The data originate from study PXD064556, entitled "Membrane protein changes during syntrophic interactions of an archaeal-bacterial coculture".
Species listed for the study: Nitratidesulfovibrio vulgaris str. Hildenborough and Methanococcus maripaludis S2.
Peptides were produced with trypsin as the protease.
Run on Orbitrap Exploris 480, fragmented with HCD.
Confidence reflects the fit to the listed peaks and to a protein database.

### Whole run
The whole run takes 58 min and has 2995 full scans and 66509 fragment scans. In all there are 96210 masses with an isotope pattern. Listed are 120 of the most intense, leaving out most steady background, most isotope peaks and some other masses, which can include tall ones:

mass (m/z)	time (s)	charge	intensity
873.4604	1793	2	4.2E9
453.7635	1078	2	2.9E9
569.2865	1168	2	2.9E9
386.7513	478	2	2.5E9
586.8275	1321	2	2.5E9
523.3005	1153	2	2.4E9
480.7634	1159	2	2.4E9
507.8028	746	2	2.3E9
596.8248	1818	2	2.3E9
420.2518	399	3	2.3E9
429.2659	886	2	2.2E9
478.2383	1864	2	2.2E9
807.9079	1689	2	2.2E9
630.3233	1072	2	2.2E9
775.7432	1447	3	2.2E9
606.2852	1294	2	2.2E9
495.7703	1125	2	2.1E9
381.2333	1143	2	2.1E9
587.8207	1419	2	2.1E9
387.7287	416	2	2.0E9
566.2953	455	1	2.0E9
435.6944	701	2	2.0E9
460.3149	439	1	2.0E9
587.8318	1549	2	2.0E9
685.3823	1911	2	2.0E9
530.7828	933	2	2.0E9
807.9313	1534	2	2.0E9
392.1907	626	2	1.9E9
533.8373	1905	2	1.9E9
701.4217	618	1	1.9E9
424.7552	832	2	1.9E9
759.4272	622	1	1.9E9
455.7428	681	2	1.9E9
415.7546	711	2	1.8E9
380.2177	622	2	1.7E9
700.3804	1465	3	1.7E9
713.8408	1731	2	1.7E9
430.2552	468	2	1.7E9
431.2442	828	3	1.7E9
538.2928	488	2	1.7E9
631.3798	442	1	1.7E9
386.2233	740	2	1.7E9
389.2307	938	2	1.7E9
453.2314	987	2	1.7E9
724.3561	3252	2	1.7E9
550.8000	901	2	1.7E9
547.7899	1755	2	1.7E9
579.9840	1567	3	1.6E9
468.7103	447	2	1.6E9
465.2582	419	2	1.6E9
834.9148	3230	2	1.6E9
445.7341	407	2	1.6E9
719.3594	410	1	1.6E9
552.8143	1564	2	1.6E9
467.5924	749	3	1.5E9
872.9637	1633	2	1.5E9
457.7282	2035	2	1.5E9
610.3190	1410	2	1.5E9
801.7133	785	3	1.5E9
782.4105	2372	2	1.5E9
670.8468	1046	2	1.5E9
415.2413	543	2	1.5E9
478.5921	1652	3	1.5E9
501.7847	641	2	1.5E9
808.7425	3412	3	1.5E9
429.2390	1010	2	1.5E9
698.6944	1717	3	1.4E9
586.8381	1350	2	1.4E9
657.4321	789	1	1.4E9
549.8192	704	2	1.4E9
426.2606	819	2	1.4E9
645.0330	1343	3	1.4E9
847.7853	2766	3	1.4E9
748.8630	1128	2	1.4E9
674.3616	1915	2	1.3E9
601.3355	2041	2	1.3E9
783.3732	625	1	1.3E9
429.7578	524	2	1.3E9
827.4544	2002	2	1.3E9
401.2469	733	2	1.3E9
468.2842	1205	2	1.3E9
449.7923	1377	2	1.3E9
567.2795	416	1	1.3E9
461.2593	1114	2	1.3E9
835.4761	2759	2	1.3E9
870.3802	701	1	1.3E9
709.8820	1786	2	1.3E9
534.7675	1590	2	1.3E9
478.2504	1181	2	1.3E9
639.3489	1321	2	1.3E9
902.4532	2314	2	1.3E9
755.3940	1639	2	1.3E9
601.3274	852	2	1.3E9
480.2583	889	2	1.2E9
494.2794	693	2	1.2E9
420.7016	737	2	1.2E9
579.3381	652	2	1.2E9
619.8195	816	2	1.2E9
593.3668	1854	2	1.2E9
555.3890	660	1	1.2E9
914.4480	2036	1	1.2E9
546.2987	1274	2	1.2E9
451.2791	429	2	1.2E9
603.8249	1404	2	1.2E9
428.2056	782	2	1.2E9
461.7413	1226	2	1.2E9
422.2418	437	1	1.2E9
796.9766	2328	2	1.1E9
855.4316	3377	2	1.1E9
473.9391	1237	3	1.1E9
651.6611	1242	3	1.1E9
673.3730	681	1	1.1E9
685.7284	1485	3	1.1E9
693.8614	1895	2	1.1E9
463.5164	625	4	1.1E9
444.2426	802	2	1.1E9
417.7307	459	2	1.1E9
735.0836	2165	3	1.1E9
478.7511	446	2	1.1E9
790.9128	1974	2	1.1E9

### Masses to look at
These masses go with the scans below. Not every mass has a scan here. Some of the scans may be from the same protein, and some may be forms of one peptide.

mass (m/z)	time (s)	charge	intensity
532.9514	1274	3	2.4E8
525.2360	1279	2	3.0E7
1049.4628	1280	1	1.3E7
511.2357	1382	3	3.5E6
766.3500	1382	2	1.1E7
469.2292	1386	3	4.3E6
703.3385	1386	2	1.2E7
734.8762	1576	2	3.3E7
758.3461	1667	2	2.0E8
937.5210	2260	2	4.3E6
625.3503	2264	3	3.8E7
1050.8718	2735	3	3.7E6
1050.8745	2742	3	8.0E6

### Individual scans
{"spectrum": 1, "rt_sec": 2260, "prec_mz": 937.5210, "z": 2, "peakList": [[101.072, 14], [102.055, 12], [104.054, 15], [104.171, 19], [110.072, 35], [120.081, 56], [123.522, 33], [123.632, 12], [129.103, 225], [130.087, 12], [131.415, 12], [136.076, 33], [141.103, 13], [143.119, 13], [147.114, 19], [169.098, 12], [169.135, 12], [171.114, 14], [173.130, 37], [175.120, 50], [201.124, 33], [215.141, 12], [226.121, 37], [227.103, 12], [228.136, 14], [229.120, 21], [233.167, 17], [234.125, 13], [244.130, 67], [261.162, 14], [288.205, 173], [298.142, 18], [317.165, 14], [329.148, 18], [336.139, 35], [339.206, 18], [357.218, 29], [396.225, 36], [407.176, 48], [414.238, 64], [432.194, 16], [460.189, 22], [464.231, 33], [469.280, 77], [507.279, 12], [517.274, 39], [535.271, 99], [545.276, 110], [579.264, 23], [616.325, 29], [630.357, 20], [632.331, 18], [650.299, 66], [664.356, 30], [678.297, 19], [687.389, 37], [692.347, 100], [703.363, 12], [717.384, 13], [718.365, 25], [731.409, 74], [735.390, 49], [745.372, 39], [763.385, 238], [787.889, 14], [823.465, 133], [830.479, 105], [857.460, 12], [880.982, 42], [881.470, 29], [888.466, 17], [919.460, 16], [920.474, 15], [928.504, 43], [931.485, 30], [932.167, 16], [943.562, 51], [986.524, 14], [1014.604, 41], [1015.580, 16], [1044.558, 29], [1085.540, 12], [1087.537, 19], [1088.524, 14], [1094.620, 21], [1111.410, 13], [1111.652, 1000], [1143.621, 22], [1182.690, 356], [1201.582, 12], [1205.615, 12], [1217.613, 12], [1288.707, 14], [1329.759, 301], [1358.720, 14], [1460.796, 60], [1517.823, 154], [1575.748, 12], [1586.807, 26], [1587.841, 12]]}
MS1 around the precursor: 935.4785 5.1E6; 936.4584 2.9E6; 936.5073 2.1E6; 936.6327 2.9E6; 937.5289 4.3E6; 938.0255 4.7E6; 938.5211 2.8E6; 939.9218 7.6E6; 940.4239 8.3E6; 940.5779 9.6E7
Possible peptides:
1. IDKGMFAPAIVTINDLR	near certain
Protein: Methenyltetrahydromethanopterin cyclohydrolase (mch, Q6LY02, Methanococcus maripaludis)
Marked peaks:
y1: 175.120
y2: 288.205
y4: 517.274
y5: 630.357
y6: 731.409
y7: 830.479
y8: 943.562
y9: 1014.604
y10: 1111.652
y11: 1182.690
y12: 1329.759
y13: 1460.796
y14: 1517.823
y15 2+: 823.465
y16 2+: 880.982
b2: 229.120
b3: 357.218
b4: 414.238
b5: 545.276
b6: 692.347
b7: 763.385
b9: 931.485
b10: 1044.558
b11: 1143.621
y10-NH3: 1094.620
b3-H2O: 339.206
b4-H2O: 396.225
b7-H2O: 745.372
a2: 201.124
a6: 664.356
a7: 735.390
precursor-H2O 2+: 928.504
AP-CO internal: 141.103
AP internal: 169.098
TI internal: 215.141
IN internal: 228.136
DK internal: 244.130
KGM internal: 317.165
GMF internal: 336.139
GMFA internal: 407.176
DKGM internal: 432.194
Imm-M: 104.054
Imm-F: 120.081

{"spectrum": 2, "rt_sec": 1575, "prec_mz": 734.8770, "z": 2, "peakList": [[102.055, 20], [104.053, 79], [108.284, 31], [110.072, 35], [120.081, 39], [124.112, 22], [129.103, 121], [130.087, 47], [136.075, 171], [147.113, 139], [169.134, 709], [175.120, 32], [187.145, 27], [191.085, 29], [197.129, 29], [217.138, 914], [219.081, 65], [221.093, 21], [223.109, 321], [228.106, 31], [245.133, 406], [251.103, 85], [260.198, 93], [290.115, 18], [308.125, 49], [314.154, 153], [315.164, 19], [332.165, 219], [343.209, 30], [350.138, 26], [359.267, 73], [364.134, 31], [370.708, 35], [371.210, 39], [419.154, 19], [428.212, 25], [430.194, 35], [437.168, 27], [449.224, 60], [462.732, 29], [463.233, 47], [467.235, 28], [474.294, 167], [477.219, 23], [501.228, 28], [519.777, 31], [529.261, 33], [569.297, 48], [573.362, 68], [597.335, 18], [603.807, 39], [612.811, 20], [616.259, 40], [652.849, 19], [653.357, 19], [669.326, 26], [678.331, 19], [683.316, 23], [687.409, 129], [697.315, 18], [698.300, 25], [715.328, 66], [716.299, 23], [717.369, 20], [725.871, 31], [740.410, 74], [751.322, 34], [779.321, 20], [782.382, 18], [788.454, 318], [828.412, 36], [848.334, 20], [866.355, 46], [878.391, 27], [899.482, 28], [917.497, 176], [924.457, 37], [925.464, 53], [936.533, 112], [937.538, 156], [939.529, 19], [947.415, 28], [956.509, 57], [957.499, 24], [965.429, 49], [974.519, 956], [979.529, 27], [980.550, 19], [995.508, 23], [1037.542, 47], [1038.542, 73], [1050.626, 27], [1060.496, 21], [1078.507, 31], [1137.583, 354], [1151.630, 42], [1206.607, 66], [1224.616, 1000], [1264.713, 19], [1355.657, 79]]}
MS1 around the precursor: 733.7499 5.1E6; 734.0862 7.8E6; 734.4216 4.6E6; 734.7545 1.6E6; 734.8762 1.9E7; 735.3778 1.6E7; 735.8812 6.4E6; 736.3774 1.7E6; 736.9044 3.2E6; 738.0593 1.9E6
Possible peptides:
1. LMSYGETNVDVIK	toss-up
2. LMSYGETNVDVLK	toss-up
Mass alone cannot separate the I and L versions.
Protein: Methenyltetrahydromethanopterin cyclohydrolase (mch, Q6LY02, Methanococcus maripaludis)
Marked peaks (first sequence):
y1: 147.113
y2: 260.198
y3: 359.267
y4: 474.294
y5: 573.362
y6: 687.409
y7: 788.454
y8: 917.497
y9: 974.519
y10: 1137.583
y10 2+: 569.297
y11: 1224.616
y11 2+: 612.811
y12: 1355.657
y12 2+: 678.331
b2: 245.133
b3: 332.165
y1-H2O: 129.103
y1-NH3: 130.087
y8-H2O: 899.482
y9-H2O: 956.509
y9-NH3: 957.499
y11-H2O: 1206.607
y11-H2O 2+: 603.807
y12-H2O 2+: 669.326
b3-H2O: 314.154
b4-H2O: 477.219
a2: 217.138
precursor-H2O 2+: 725.871
MS-CO internal: 191.085
MS internal: 219.081
YG internal: 221.093
SY-CO internal: 223.109
SY internal: 251.103
SYG-H2O internal: 290.115
SYG internal: 308.125
YGE internal: 350.138
TNVD internal: 430.194
SYGE internal: 437.168
Imm-E: 102.055
Imm-M: 104.053
Imm-Y: 136.075
Looks chimeric with: LDRGQPDAALILPVPGKDAPR, 3+, precursor 733.75. Ions: y1 175.120, y3 343.209, y7 740.410, b7 782.382, b9 924.457, y9 936.533, b10 1037.542

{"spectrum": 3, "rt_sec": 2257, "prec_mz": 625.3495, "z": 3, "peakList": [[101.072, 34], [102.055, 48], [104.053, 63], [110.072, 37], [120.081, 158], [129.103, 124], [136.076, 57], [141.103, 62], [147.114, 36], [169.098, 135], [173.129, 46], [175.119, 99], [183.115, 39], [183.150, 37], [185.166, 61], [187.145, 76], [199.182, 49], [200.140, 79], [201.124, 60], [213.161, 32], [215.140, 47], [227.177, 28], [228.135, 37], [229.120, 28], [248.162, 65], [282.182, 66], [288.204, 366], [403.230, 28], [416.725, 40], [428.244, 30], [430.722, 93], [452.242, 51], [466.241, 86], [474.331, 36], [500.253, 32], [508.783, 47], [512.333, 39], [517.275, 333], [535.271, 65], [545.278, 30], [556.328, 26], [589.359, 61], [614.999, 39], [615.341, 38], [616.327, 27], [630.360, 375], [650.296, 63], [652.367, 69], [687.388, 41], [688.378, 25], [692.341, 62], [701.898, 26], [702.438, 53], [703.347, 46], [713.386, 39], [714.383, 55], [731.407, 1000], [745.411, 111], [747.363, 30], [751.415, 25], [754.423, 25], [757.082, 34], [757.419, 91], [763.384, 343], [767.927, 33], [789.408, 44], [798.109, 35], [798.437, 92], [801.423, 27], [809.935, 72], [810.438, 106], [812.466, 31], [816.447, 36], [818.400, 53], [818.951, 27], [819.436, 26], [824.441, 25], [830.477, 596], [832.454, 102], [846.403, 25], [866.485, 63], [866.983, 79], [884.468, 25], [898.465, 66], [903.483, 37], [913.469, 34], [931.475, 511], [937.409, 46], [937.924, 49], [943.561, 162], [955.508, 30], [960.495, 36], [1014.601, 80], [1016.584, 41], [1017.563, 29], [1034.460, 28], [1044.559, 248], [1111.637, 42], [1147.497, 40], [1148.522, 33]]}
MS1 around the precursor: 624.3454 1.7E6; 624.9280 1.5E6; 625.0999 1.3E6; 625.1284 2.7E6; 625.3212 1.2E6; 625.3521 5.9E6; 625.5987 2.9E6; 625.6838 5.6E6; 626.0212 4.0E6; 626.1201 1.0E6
The same neutral mass as scan 1, at another charge and at about the same time. Recurring here: scan 1's y1, y2, y4, y5, y6, y7, y8 and y9.
Possible peptides:
1. IDKGMFAPAIVTINDLR	near certain
Protein: Methenyltetrahydromethanopterin cyclohydrolase (mch, Q6LY02, Methanococcus maripaludis)
Marked peaks:
y1: 175.119
y2: 288.204
y3: 403.230
y4: 517.275
y5: 630.360
y6: 731.407
y7: 830.477
y8: 943.561
y9: 1014.601
y10 2+: 556.328
b2: 229.120
b5: 545.278
b6: 692.341
b7: 763.384
b8 2+: 430.722
b9: 931.475
b9 2+: 466.241
b10: 1044.559
y4-NH3: 500.253
y6-NH3: 714.383
y7-H2O: 812.466
b9-H2O: 913.469
a2: 201.124
a9: 903.483
AP-CO internal: 141.103
AP internal: 169.098
IV-CO internal: 185.166
TI-CO internal: 187.145
IN-CO internal: 200.140
IV internal: 213.161
TI internal: 215.140
IN internal: 228.135
PAI internal: 282.182
Imm-M: 104.053
Imm-F: 120.081

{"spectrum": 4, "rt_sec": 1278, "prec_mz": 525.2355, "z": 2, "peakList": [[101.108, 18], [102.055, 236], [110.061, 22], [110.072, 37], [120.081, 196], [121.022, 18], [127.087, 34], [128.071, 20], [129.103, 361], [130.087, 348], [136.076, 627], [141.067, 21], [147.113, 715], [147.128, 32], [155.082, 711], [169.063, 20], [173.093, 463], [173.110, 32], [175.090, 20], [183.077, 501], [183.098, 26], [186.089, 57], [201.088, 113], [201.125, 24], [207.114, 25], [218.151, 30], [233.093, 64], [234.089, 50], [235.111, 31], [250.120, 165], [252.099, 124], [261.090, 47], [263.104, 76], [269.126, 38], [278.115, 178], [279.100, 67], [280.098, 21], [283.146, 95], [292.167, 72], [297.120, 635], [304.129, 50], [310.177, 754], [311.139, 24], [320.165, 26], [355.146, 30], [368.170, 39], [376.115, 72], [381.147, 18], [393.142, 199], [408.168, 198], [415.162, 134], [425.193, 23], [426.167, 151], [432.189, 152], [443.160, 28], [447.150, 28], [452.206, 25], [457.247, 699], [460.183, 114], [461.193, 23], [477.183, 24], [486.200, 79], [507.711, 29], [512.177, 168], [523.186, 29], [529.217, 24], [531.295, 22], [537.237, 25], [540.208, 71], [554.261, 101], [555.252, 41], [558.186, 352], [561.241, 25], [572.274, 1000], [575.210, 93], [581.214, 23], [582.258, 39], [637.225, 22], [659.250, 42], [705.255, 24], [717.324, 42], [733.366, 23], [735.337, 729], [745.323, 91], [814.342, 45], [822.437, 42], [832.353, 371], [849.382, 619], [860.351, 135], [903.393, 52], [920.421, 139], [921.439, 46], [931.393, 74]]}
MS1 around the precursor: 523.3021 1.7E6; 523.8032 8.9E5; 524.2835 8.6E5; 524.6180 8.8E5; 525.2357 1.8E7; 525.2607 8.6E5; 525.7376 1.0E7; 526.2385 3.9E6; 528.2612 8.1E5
Possible peptides:
1. EANYDFYK	near certain
Protein: Methenyltetrahydromethanopterin cyclohydrolase (mch, Q6LY02, Methanococcus maripaludis)
Marked peaks:
y1: 147.113
y2: 310.177
y3: 457.247
y4: 572.274
y5: 735.337
y5 2+: 368.170
y6: 849.382
y6 2+: 425.193
y7: 920.421
b2: 201.088
y1-H2O: 129.103
y1-NH3: 130.087
y2-H2O: 292.167
y4-H2O: 554.261
y4-NH3: 555.252
y5-H2O: 717.324
y6-NH3: 832.353
y7-NH3: 903.393
b2-H2O: 183.077
b3-H2O: 297.120
b4-H2O: 460.183
b5-H2O: 575.210
a1: 102.055
a2: 173.093
AN internal: 186.089
DF-CO internal: 235.111
NY-CO internal: 250.120
DF internal: 263.104
NY internal: 278.115
YD internal: 279.100
FY-CO internal: 283.146
FY internal: 311.139
NYD internal: 393.142
YDF internal: 426.167
NYDF internal: 540.208
Imm-K: 101.108
Imm-F: 120.081
Imm-Y: 136.076

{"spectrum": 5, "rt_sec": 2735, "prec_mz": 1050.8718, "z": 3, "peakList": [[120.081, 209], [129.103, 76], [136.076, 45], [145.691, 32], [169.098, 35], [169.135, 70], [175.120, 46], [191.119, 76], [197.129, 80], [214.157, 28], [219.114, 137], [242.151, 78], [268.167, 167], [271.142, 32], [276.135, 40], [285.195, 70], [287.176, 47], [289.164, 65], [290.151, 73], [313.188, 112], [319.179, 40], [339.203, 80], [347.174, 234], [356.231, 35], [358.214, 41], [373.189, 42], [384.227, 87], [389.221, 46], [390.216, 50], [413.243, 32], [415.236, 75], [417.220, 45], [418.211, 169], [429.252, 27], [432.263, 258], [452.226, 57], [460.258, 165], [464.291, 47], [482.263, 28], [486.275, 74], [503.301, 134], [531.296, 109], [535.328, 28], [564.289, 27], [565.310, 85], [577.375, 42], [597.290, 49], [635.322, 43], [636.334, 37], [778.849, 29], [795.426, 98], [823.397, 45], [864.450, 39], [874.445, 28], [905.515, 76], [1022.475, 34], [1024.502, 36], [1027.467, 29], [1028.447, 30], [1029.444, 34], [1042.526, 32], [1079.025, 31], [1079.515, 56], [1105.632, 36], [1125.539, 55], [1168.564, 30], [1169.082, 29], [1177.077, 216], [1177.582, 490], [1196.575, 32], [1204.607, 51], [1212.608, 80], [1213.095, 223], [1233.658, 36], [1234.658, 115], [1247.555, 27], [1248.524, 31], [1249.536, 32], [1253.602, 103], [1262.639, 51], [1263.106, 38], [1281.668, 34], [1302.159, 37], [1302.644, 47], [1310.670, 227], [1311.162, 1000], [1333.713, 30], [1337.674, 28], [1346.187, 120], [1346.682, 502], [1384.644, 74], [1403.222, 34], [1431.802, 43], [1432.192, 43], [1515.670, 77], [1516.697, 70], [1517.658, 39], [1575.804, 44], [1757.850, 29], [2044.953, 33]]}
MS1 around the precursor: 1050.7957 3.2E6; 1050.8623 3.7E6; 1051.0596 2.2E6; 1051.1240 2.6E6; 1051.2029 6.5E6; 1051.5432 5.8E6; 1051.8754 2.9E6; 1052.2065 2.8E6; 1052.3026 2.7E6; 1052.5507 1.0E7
Possible peptides:
1. FAAGIAPVAPVIGDDLKMMGATNDMVLYGGR	near certain
Protein: Methenyltetrahydromethanopterin cyclohydrolase (mch, Q6LY02, Methanococcus maripaludis)
Marked peaks:
y1: 175.120
y3: 289.164
y4: 452.226
y5: 565.310
y7: 795.426
y9: 1024.502
y10: 1125.539
y11: 1196.575
y12: 1253.602
y13: 1384.644
y14: 1515.670
y19 2+: 1022.475
y20 2+: 1079.025
y22 2+: 1177.077
y23 2+: 1212.608
y25 2+: 1310.670
y26 2+: 1346.187
b2: 219.114
b3: 290.151
b4: 347.174
b5: 460.258
b6: 531.296
y22-NH3 2+: 1168.564
y25-NH3 2+: 1302.159
y26-NH3 2+: 1337.674
a2: 191.119
a4: 319.179
a5: 432.263
a6: 503.301
precursor 2+: 1575.804
AGI internal: 242.151
APV internal: 268.167
AAGI internal: 313.188
GIAP internal: 339.203
PVAPV internal: 464.291
PVIGD internal: 482.263
PVAPVI internal: 577.375
PVIGDD internal: 597.290
Imm-F: 120.081
Imm-Y: 136.076
y22 2+ 13C: 1177.582

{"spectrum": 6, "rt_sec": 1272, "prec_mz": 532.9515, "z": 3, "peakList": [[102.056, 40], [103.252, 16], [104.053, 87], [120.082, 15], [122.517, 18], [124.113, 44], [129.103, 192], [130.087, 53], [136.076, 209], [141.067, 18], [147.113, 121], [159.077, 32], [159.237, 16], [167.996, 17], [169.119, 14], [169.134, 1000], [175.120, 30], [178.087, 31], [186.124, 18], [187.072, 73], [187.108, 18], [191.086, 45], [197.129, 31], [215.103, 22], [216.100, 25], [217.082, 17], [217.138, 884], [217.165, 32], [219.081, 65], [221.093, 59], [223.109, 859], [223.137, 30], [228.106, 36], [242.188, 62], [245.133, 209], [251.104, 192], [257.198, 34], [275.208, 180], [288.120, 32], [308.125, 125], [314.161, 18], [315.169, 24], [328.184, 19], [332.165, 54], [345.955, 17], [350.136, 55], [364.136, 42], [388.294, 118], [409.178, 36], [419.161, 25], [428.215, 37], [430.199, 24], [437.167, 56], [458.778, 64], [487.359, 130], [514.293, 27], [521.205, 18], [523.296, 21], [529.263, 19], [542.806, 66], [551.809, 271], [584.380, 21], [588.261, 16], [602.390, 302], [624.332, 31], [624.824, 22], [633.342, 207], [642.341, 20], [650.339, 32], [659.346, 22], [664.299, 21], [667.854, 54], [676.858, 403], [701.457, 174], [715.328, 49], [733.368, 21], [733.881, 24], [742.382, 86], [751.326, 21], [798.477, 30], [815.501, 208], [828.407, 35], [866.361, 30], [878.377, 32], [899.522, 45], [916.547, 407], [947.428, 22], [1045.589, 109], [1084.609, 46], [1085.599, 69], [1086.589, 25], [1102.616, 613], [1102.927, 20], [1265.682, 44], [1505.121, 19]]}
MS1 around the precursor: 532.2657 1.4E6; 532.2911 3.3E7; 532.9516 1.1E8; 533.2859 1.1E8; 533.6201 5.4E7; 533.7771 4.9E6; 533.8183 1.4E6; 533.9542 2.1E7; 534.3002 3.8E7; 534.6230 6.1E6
Possible peptides:
1. LMSYGETNVDVIKK	toss-up
2. LMSYGETNVDVLKK	toss-up
Mass alone cannot separate the I and L versions.
Protein: Methenyltetrahydromethanopterin cyclohydrolase (mch, Q6LY02, Methanococcus maripaludis)
Marked peaks (first sequence):
y1: 147.113
y2: 275.208
y3: 388.294
y4: 487.359
y5: 602.390
y6: 701.457
y7: 815.501
y8: 916.547
y8 2+: 458.778
y9: 1045.589
y9 2+: 523.296
y10: 1102.616
y10 2+: 551.809
y11: 1265.682
y11 2+: 633.342
y12 2+: 676.858
y13 2+: 742.382
b2: 245.133
b3: 332.165
y1-H2O: 129.103
y1-NH3: 130.087
y2-H2O: 257.198
y5-H2O: 584.380
y7-NH3: 798.477
y8-NH3: 899.522
y9-H2O 2+: 514.293
y10-H2O: 1084.609
y10-NH3: 1085.599
y10-H2O 2+: 542.806
y11-H2O 2+: 624.332
y11-NH3 2+: 624.824
y12-H2O 2+: 667.854
y13-H2O 2+: 733.368
b8-H2O: 878.377
a2: 217.138
GE-CO internal: 159.077
GE internal: 187.072
VD-CO internal: 187.108
MS-CO internal: 191.086
VD internal: 215.103
TN internal: 216.100
MS internal: 219.081
YG internal: 221.093
SY-CO internal: 223.109
IK internal: 242.188
SY internal: 251.104
GET internal: 288.120
SYG internal: 308.125
TNV internal: 315.169
YGE internal: 350.136
NVDV internal: 428.215
SYGE internal: 437.167
Imm-E: 102.056
Imm-M: 104.053
Imm-Y: 136.076

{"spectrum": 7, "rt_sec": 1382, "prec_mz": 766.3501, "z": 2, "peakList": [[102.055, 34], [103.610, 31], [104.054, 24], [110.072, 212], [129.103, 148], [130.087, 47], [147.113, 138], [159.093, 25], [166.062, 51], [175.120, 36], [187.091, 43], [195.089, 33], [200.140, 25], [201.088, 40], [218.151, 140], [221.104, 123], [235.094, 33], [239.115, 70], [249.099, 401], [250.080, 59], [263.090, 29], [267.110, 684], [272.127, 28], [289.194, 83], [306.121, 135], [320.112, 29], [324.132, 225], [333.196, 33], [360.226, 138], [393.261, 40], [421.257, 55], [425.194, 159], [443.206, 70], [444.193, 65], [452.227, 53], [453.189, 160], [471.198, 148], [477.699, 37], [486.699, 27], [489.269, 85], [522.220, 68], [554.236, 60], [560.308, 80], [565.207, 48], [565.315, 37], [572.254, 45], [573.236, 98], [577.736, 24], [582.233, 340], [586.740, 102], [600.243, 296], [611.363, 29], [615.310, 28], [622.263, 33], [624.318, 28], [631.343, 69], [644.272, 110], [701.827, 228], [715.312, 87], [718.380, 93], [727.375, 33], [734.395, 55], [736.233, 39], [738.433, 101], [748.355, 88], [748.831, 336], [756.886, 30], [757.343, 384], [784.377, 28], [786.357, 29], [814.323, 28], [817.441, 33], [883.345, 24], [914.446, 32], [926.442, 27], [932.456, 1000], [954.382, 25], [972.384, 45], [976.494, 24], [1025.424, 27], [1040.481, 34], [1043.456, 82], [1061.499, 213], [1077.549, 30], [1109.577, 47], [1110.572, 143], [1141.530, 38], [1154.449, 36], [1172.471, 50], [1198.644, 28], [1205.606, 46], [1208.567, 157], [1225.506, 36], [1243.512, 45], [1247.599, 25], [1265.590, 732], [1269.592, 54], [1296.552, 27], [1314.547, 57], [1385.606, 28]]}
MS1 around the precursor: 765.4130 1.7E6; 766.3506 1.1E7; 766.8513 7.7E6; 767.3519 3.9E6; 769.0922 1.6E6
Against scan 5, the neutral mass is about 1618.91 Da lighter. Shared peaks include that scan's y1, y4 and y5.
Possible peptides:
1. MMGATNDM(ox)VLYGGR	very likely
Protein: Methenyltetrahydromethanopterin cyclohydrolase (mch, Q6LY02, Methanococcus maripaludis)
Marked peaks:
y1: 175.120
y4: 452.227
y5: 565.315
y8: 926.442
y9: 1040.481
y10: 1141.530
y12: 1269.592
b2: 263.090
b3: 320.112
b11: 1243.512
y9-CH4SO: 976.494
b11-H2O: 1225.506
a2: 235.094
precursor-H2O 2+: 757.343
Imm-M: 104.054

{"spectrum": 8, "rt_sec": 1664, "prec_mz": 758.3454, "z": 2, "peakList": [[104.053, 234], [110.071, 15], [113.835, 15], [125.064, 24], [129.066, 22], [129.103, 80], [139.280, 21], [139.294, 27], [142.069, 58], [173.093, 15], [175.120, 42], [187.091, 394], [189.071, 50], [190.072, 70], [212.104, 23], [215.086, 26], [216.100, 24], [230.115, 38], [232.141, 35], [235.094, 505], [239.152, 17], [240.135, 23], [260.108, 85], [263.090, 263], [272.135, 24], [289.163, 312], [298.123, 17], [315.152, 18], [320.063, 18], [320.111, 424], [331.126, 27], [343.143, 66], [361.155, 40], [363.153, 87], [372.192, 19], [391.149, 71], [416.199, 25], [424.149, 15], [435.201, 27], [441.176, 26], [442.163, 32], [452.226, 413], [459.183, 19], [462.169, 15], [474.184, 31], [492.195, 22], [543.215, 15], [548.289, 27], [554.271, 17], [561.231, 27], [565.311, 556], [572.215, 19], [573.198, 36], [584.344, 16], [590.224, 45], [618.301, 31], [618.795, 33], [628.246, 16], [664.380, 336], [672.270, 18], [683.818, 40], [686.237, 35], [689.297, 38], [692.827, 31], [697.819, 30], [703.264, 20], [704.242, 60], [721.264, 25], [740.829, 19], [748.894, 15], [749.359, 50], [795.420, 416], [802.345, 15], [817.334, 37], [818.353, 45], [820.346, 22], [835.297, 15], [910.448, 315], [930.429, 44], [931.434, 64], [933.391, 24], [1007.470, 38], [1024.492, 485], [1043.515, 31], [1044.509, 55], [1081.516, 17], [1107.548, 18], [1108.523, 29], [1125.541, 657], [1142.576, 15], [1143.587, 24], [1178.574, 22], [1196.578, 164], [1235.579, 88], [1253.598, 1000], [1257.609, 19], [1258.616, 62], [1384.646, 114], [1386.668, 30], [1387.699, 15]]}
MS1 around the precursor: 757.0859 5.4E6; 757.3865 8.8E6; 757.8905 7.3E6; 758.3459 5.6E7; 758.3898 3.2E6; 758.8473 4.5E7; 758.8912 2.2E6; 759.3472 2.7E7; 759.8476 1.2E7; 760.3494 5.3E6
Compared with scan 7, the neutral mass is about 16.01 Da lighter. Recurring here: scan 7's b2, b3, y1, y4 and y5. Moved by the same mass: scan 7's y8 to 910.448, y9 to 1024.492, y10 to 1125.541, y12 to 1253.598.
Possible peptides:
1. MMGATNDMVLYGGR	near certain
Protein: Methenyltetrahydromethanopterin cyclohydrolase (mch, Q6LY02, Methanococcus maripaludis)
Marked peaks:
y1: 175.120
y2: 232.141
y3: 289.163
y4: 452.226
y5: 565.311
y6: 664.380
y7: 795.420
y8: 910.448
y9: 1024.492
y10: 1125.541
y11: 1196.578
y12: 1253.598
y13: 1384.646
y13 2+: 692.827
b2: 263.090
b3: 320.111
b4: 391.149
b5: 492.195
b7: 721.264
y3-NH3: 272.135
y4-NH3: 435.201
y5-NH3: 548.289
y9-NH3: 1007.470
y10-NH3: 1108.523
y10-H2O 2+: 554.271
y11-H2O: 1178.574
y12-H2O: 1235.579
y12-H2O 2+: 618.301
y12-NH3 2+: 618.795
y13-H2O 2+: 683.818
b5-H2O: 474.184
b7-H2O: 703.264
b7-NH3: 704.242
a2: 235.094
a4: 363.153
GA internal: 129.066
AT internal: 173.093
MG internal: 189.071
GAT-H2O internal: 212.104
TN internal: 216.100
GAT internal: 230.115
MGA internal: 260.108
TND internal: 331.126
MGAT internal: 361.155
TNDM internal: 462.169
Imm-M: 104.053

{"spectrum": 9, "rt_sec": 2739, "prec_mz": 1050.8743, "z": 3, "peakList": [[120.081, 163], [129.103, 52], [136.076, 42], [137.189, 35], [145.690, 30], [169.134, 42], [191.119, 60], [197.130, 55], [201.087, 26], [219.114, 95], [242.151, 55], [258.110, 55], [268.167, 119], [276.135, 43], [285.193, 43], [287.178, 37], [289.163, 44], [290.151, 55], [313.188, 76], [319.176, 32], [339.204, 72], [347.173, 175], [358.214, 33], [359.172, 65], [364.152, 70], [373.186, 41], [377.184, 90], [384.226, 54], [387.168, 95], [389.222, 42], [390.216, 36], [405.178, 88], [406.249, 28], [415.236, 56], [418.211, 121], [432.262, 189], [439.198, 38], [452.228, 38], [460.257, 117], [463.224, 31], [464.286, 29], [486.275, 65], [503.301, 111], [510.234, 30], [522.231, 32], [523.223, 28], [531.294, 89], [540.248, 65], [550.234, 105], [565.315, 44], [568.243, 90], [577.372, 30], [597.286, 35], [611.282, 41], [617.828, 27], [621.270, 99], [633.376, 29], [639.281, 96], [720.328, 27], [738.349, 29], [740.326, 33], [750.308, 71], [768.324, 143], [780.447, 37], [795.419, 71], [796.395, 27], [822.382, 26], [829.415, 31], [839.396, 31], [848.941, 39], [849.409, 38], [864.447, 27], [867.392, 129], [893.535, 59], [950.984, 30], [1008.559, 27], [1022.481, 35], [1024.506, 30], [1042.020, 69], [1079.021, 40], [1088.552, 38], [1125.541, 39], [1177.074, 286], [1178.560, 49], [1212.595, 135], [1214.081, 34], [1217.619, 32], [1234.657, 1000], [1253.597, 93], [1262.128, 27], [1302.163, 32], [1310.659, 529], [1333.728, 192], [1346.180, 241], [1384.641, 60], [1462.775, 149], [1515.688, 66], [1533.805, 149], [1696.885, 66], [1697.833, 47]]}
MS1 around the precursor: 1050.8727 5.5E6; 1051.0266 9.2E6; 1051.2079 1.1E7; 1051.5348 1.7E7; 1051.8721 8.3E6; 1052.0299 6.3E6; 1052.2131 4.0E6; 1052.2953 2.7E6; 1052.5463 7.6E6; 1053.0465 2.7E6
The same precursor as scan 5 and at about the same time. The peaks in common include that scan's y13, y14, y19 2+, y20 2+, y22 2+, y23 2+, y25 2+ and y26 2+.
Possible peptides:
1. FAAGIAPVAPVIGDDLKMMGATNDMVLYGGR	near certain
Protein: Methenyltetrahydromethanopterin cyclohydrolase (mch, Q6LY02, Methanococcus maripaludis)
Marked peaks:
y3: 289.163
y4: 452.228
y5: 565.315
y7: 795.419
y9: 1024.506
y10: 1125.541
y12: 1253.597
y13: 1384.641
y14: 1515.688
y15 2+: 822.382
y19 2+: 1022.481
y20 2+: 1079.021
y22 2+: 1177.074
y23 2+: 1212.595
y24 2+: 1262.128
y25 2+: 1310.659
y26 2+: 1346.180
b2: 219.114
b3: 290.151
b4: 347.173
b5: 460.257
b6: 531.294
y11-H2O: 1178.560
b9-H2O: 780.447
a2: 191.119
a4: 319.176
a5: 432.262
a6: 503.301
AGI internal: 242.151
APV internal: 268.167
AAGI internal: 313.188
GIAP internal: 339.204
PVAPV internal: 464.286
PVAPVI internal: 577.372
Imm-F: 120.081
Imm-Y: 136.076
Looks chimeric with: EAGFYAEVPEDLFNLMKK, 2+, precursor 1051.03. Ions: b2 201.087, b3 258.110, b4 405.178, y3 406.249, b5 568.243, y5 633.376, b6 639.281, b7 768.324, b8 867.392, y7 893.535, y8 1008.559, y10 1234.657, y11 1333.728, y12 1462.775, y13 1533.805

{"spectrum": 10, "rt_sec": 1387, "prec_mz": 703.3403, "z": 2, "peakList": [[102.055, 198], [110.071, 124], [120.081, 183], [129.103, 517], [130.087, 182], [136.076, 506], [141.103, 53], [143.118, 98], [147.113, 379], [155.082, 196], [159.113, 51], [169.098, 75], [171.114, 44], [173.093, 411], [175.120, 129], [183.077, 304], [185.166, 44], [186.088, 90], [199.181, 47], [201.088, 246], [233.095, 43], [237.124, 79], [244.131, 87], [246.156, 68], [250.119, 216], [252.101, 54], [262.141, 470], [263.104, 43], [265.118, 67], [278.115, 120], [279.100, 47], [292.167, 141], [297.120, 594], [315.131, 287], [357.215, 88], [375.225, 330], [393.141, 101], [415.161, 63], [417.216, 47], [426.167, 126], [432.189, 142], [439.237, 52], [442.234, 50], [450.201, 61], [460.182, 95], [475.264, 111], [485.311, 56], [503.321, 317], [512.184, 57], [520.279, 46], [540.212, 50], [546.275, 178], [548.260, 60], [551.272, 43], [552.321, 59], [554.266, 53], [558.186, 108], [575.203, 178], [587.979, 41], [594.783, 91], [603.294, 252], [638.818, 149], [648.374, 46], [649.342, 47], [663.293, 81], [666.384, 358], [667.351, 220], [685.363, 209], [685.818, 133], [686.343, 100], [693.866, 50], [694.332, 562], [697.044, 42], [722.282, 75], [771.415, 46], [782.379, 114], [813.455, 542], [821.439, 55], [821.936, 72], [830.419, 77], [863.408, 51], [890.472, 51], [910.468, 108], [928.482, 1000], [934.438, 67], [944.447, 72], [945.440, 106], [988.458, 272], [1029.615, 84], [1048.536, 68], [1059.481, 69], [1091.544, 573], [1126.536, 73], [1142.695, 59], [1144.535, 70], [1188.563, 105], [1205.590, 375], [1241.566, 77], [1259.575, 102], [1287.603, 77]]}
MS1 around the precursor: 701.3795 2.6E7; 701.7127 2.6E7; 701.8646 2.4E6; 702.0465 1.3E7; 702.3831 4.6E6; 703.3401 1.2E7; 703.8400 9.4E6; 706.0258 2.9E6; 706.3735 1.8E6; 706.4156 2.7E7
Relative to scan 4, this peptide measures about 356.21 Da heavier. Recurring here: scan 4's b2 and y1. Moved by the same mass, divided by the ion's charge: scan 4's y2 to 666.384 (y5 here), y3 to 813.455 (y6 here), y4 to 928.482 (y7 here), y5 to 1091.544 (y8 here), y5 2+ to 546.275 (y8 2+ here).
Possible peptides:
1. EANYDFYKIDK	near certain
Protein: Methenyltetrahydromethanopterin cyclohydrolase (mch, Q6LY02, Methanococcus maripaludis)
Marked peaks:
y1: 147.113
y2: 262.141
y3: 375.225
y4: 503.321
y5: 666.384
y6: 813.455
y7: 928.482
y8: 1091.544
y8 2+: 546.275
y9: 1205.590
y9 2+: 603.294
y10 2+: 638.818
b2: 201.088
b3: 315.131
b9: 1144.535
y1-H2O: 129.103
y1-NH3: 130.087
y2-H2O: 244.131
y3-H2O: 357.215
y4-H2O: 485.311
y5-H2O: 648.374
y7-H2O: 910.468
y9-NH3: 1188.563
y9-NH3 2+: 594.783
b2-H2O: 183.077
b3-H2O: 297.120
b4-H2O: 460.182
b6-H2O: 722.282
a1: 102.055
a2: 173.093
precursor-H2O 2+: 694.332
AN internal: 186.088
NY-CO internal: 250.119
DF internal: 263.104
NY internal: 278.115
YD internal: 279.100
YK internal: 292.167
NYD internal: 393.141
YDF internal: 426.167
FYK internal: 439.237
YKID internal: 520.279
NYDF internal: 540.212
FYKI internal: 552.321
DFYK internal: 554.266
Imm-F: 120.081
Imm-Y: 136.076
Looks chimeric with: APFTPEVDGNMAR, 2+, precursor 702.83. Ions: b2 169.098, y1 175.120, y2 246.156, b4 417.216, y5 548.260, y6 663.293, y9 988.458

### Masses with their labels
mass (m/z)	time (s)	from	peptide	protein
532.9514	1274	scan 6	LMSYGETNVDVIKK (I or L uncertain)	mch
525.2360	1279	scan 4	EANYDFYK	mch
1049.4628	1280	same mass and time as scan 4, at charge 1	EANYDFYK	mch
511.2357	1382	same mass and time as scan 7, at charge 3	MMGATNDM(ox)VLYGGR	mch
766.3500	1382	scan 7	MMGATNDM(ox)VLYGGR	mch
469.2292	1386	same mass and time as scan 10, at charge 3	EANYDFYKIDK	mch
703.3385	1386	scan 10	EANYDFYKIDK	mch
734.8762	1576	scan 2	LMSYGETNVDVIK (I or L uncertain)	mch
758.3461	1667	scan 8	MMGATNDMVLYGGR	mch
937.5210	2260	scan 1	IDKGMFAPAIVTINDLR	mch
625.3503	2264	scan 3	IDKGMFAPAIVTINDLR	mch
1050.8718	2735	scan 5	FAAGIAPVAPVIGDDLKMMGATNDMVLYGGR	mch
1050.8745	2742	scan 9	FAAGIAPVAPVIGDDLKMMGATNDMVLYGGR	mch

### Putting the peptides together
- Scans 1, 2, 3, 4, 5, 6, 7, 8, 9 and 10: 7 peptides of Methenyltetrahydromethanopterin cyclohydrolase (mch, Q6LY02, Methanococcus maripaludis). These scans cover residues 207-237, 275-299 and 303-316 of its 323 residues.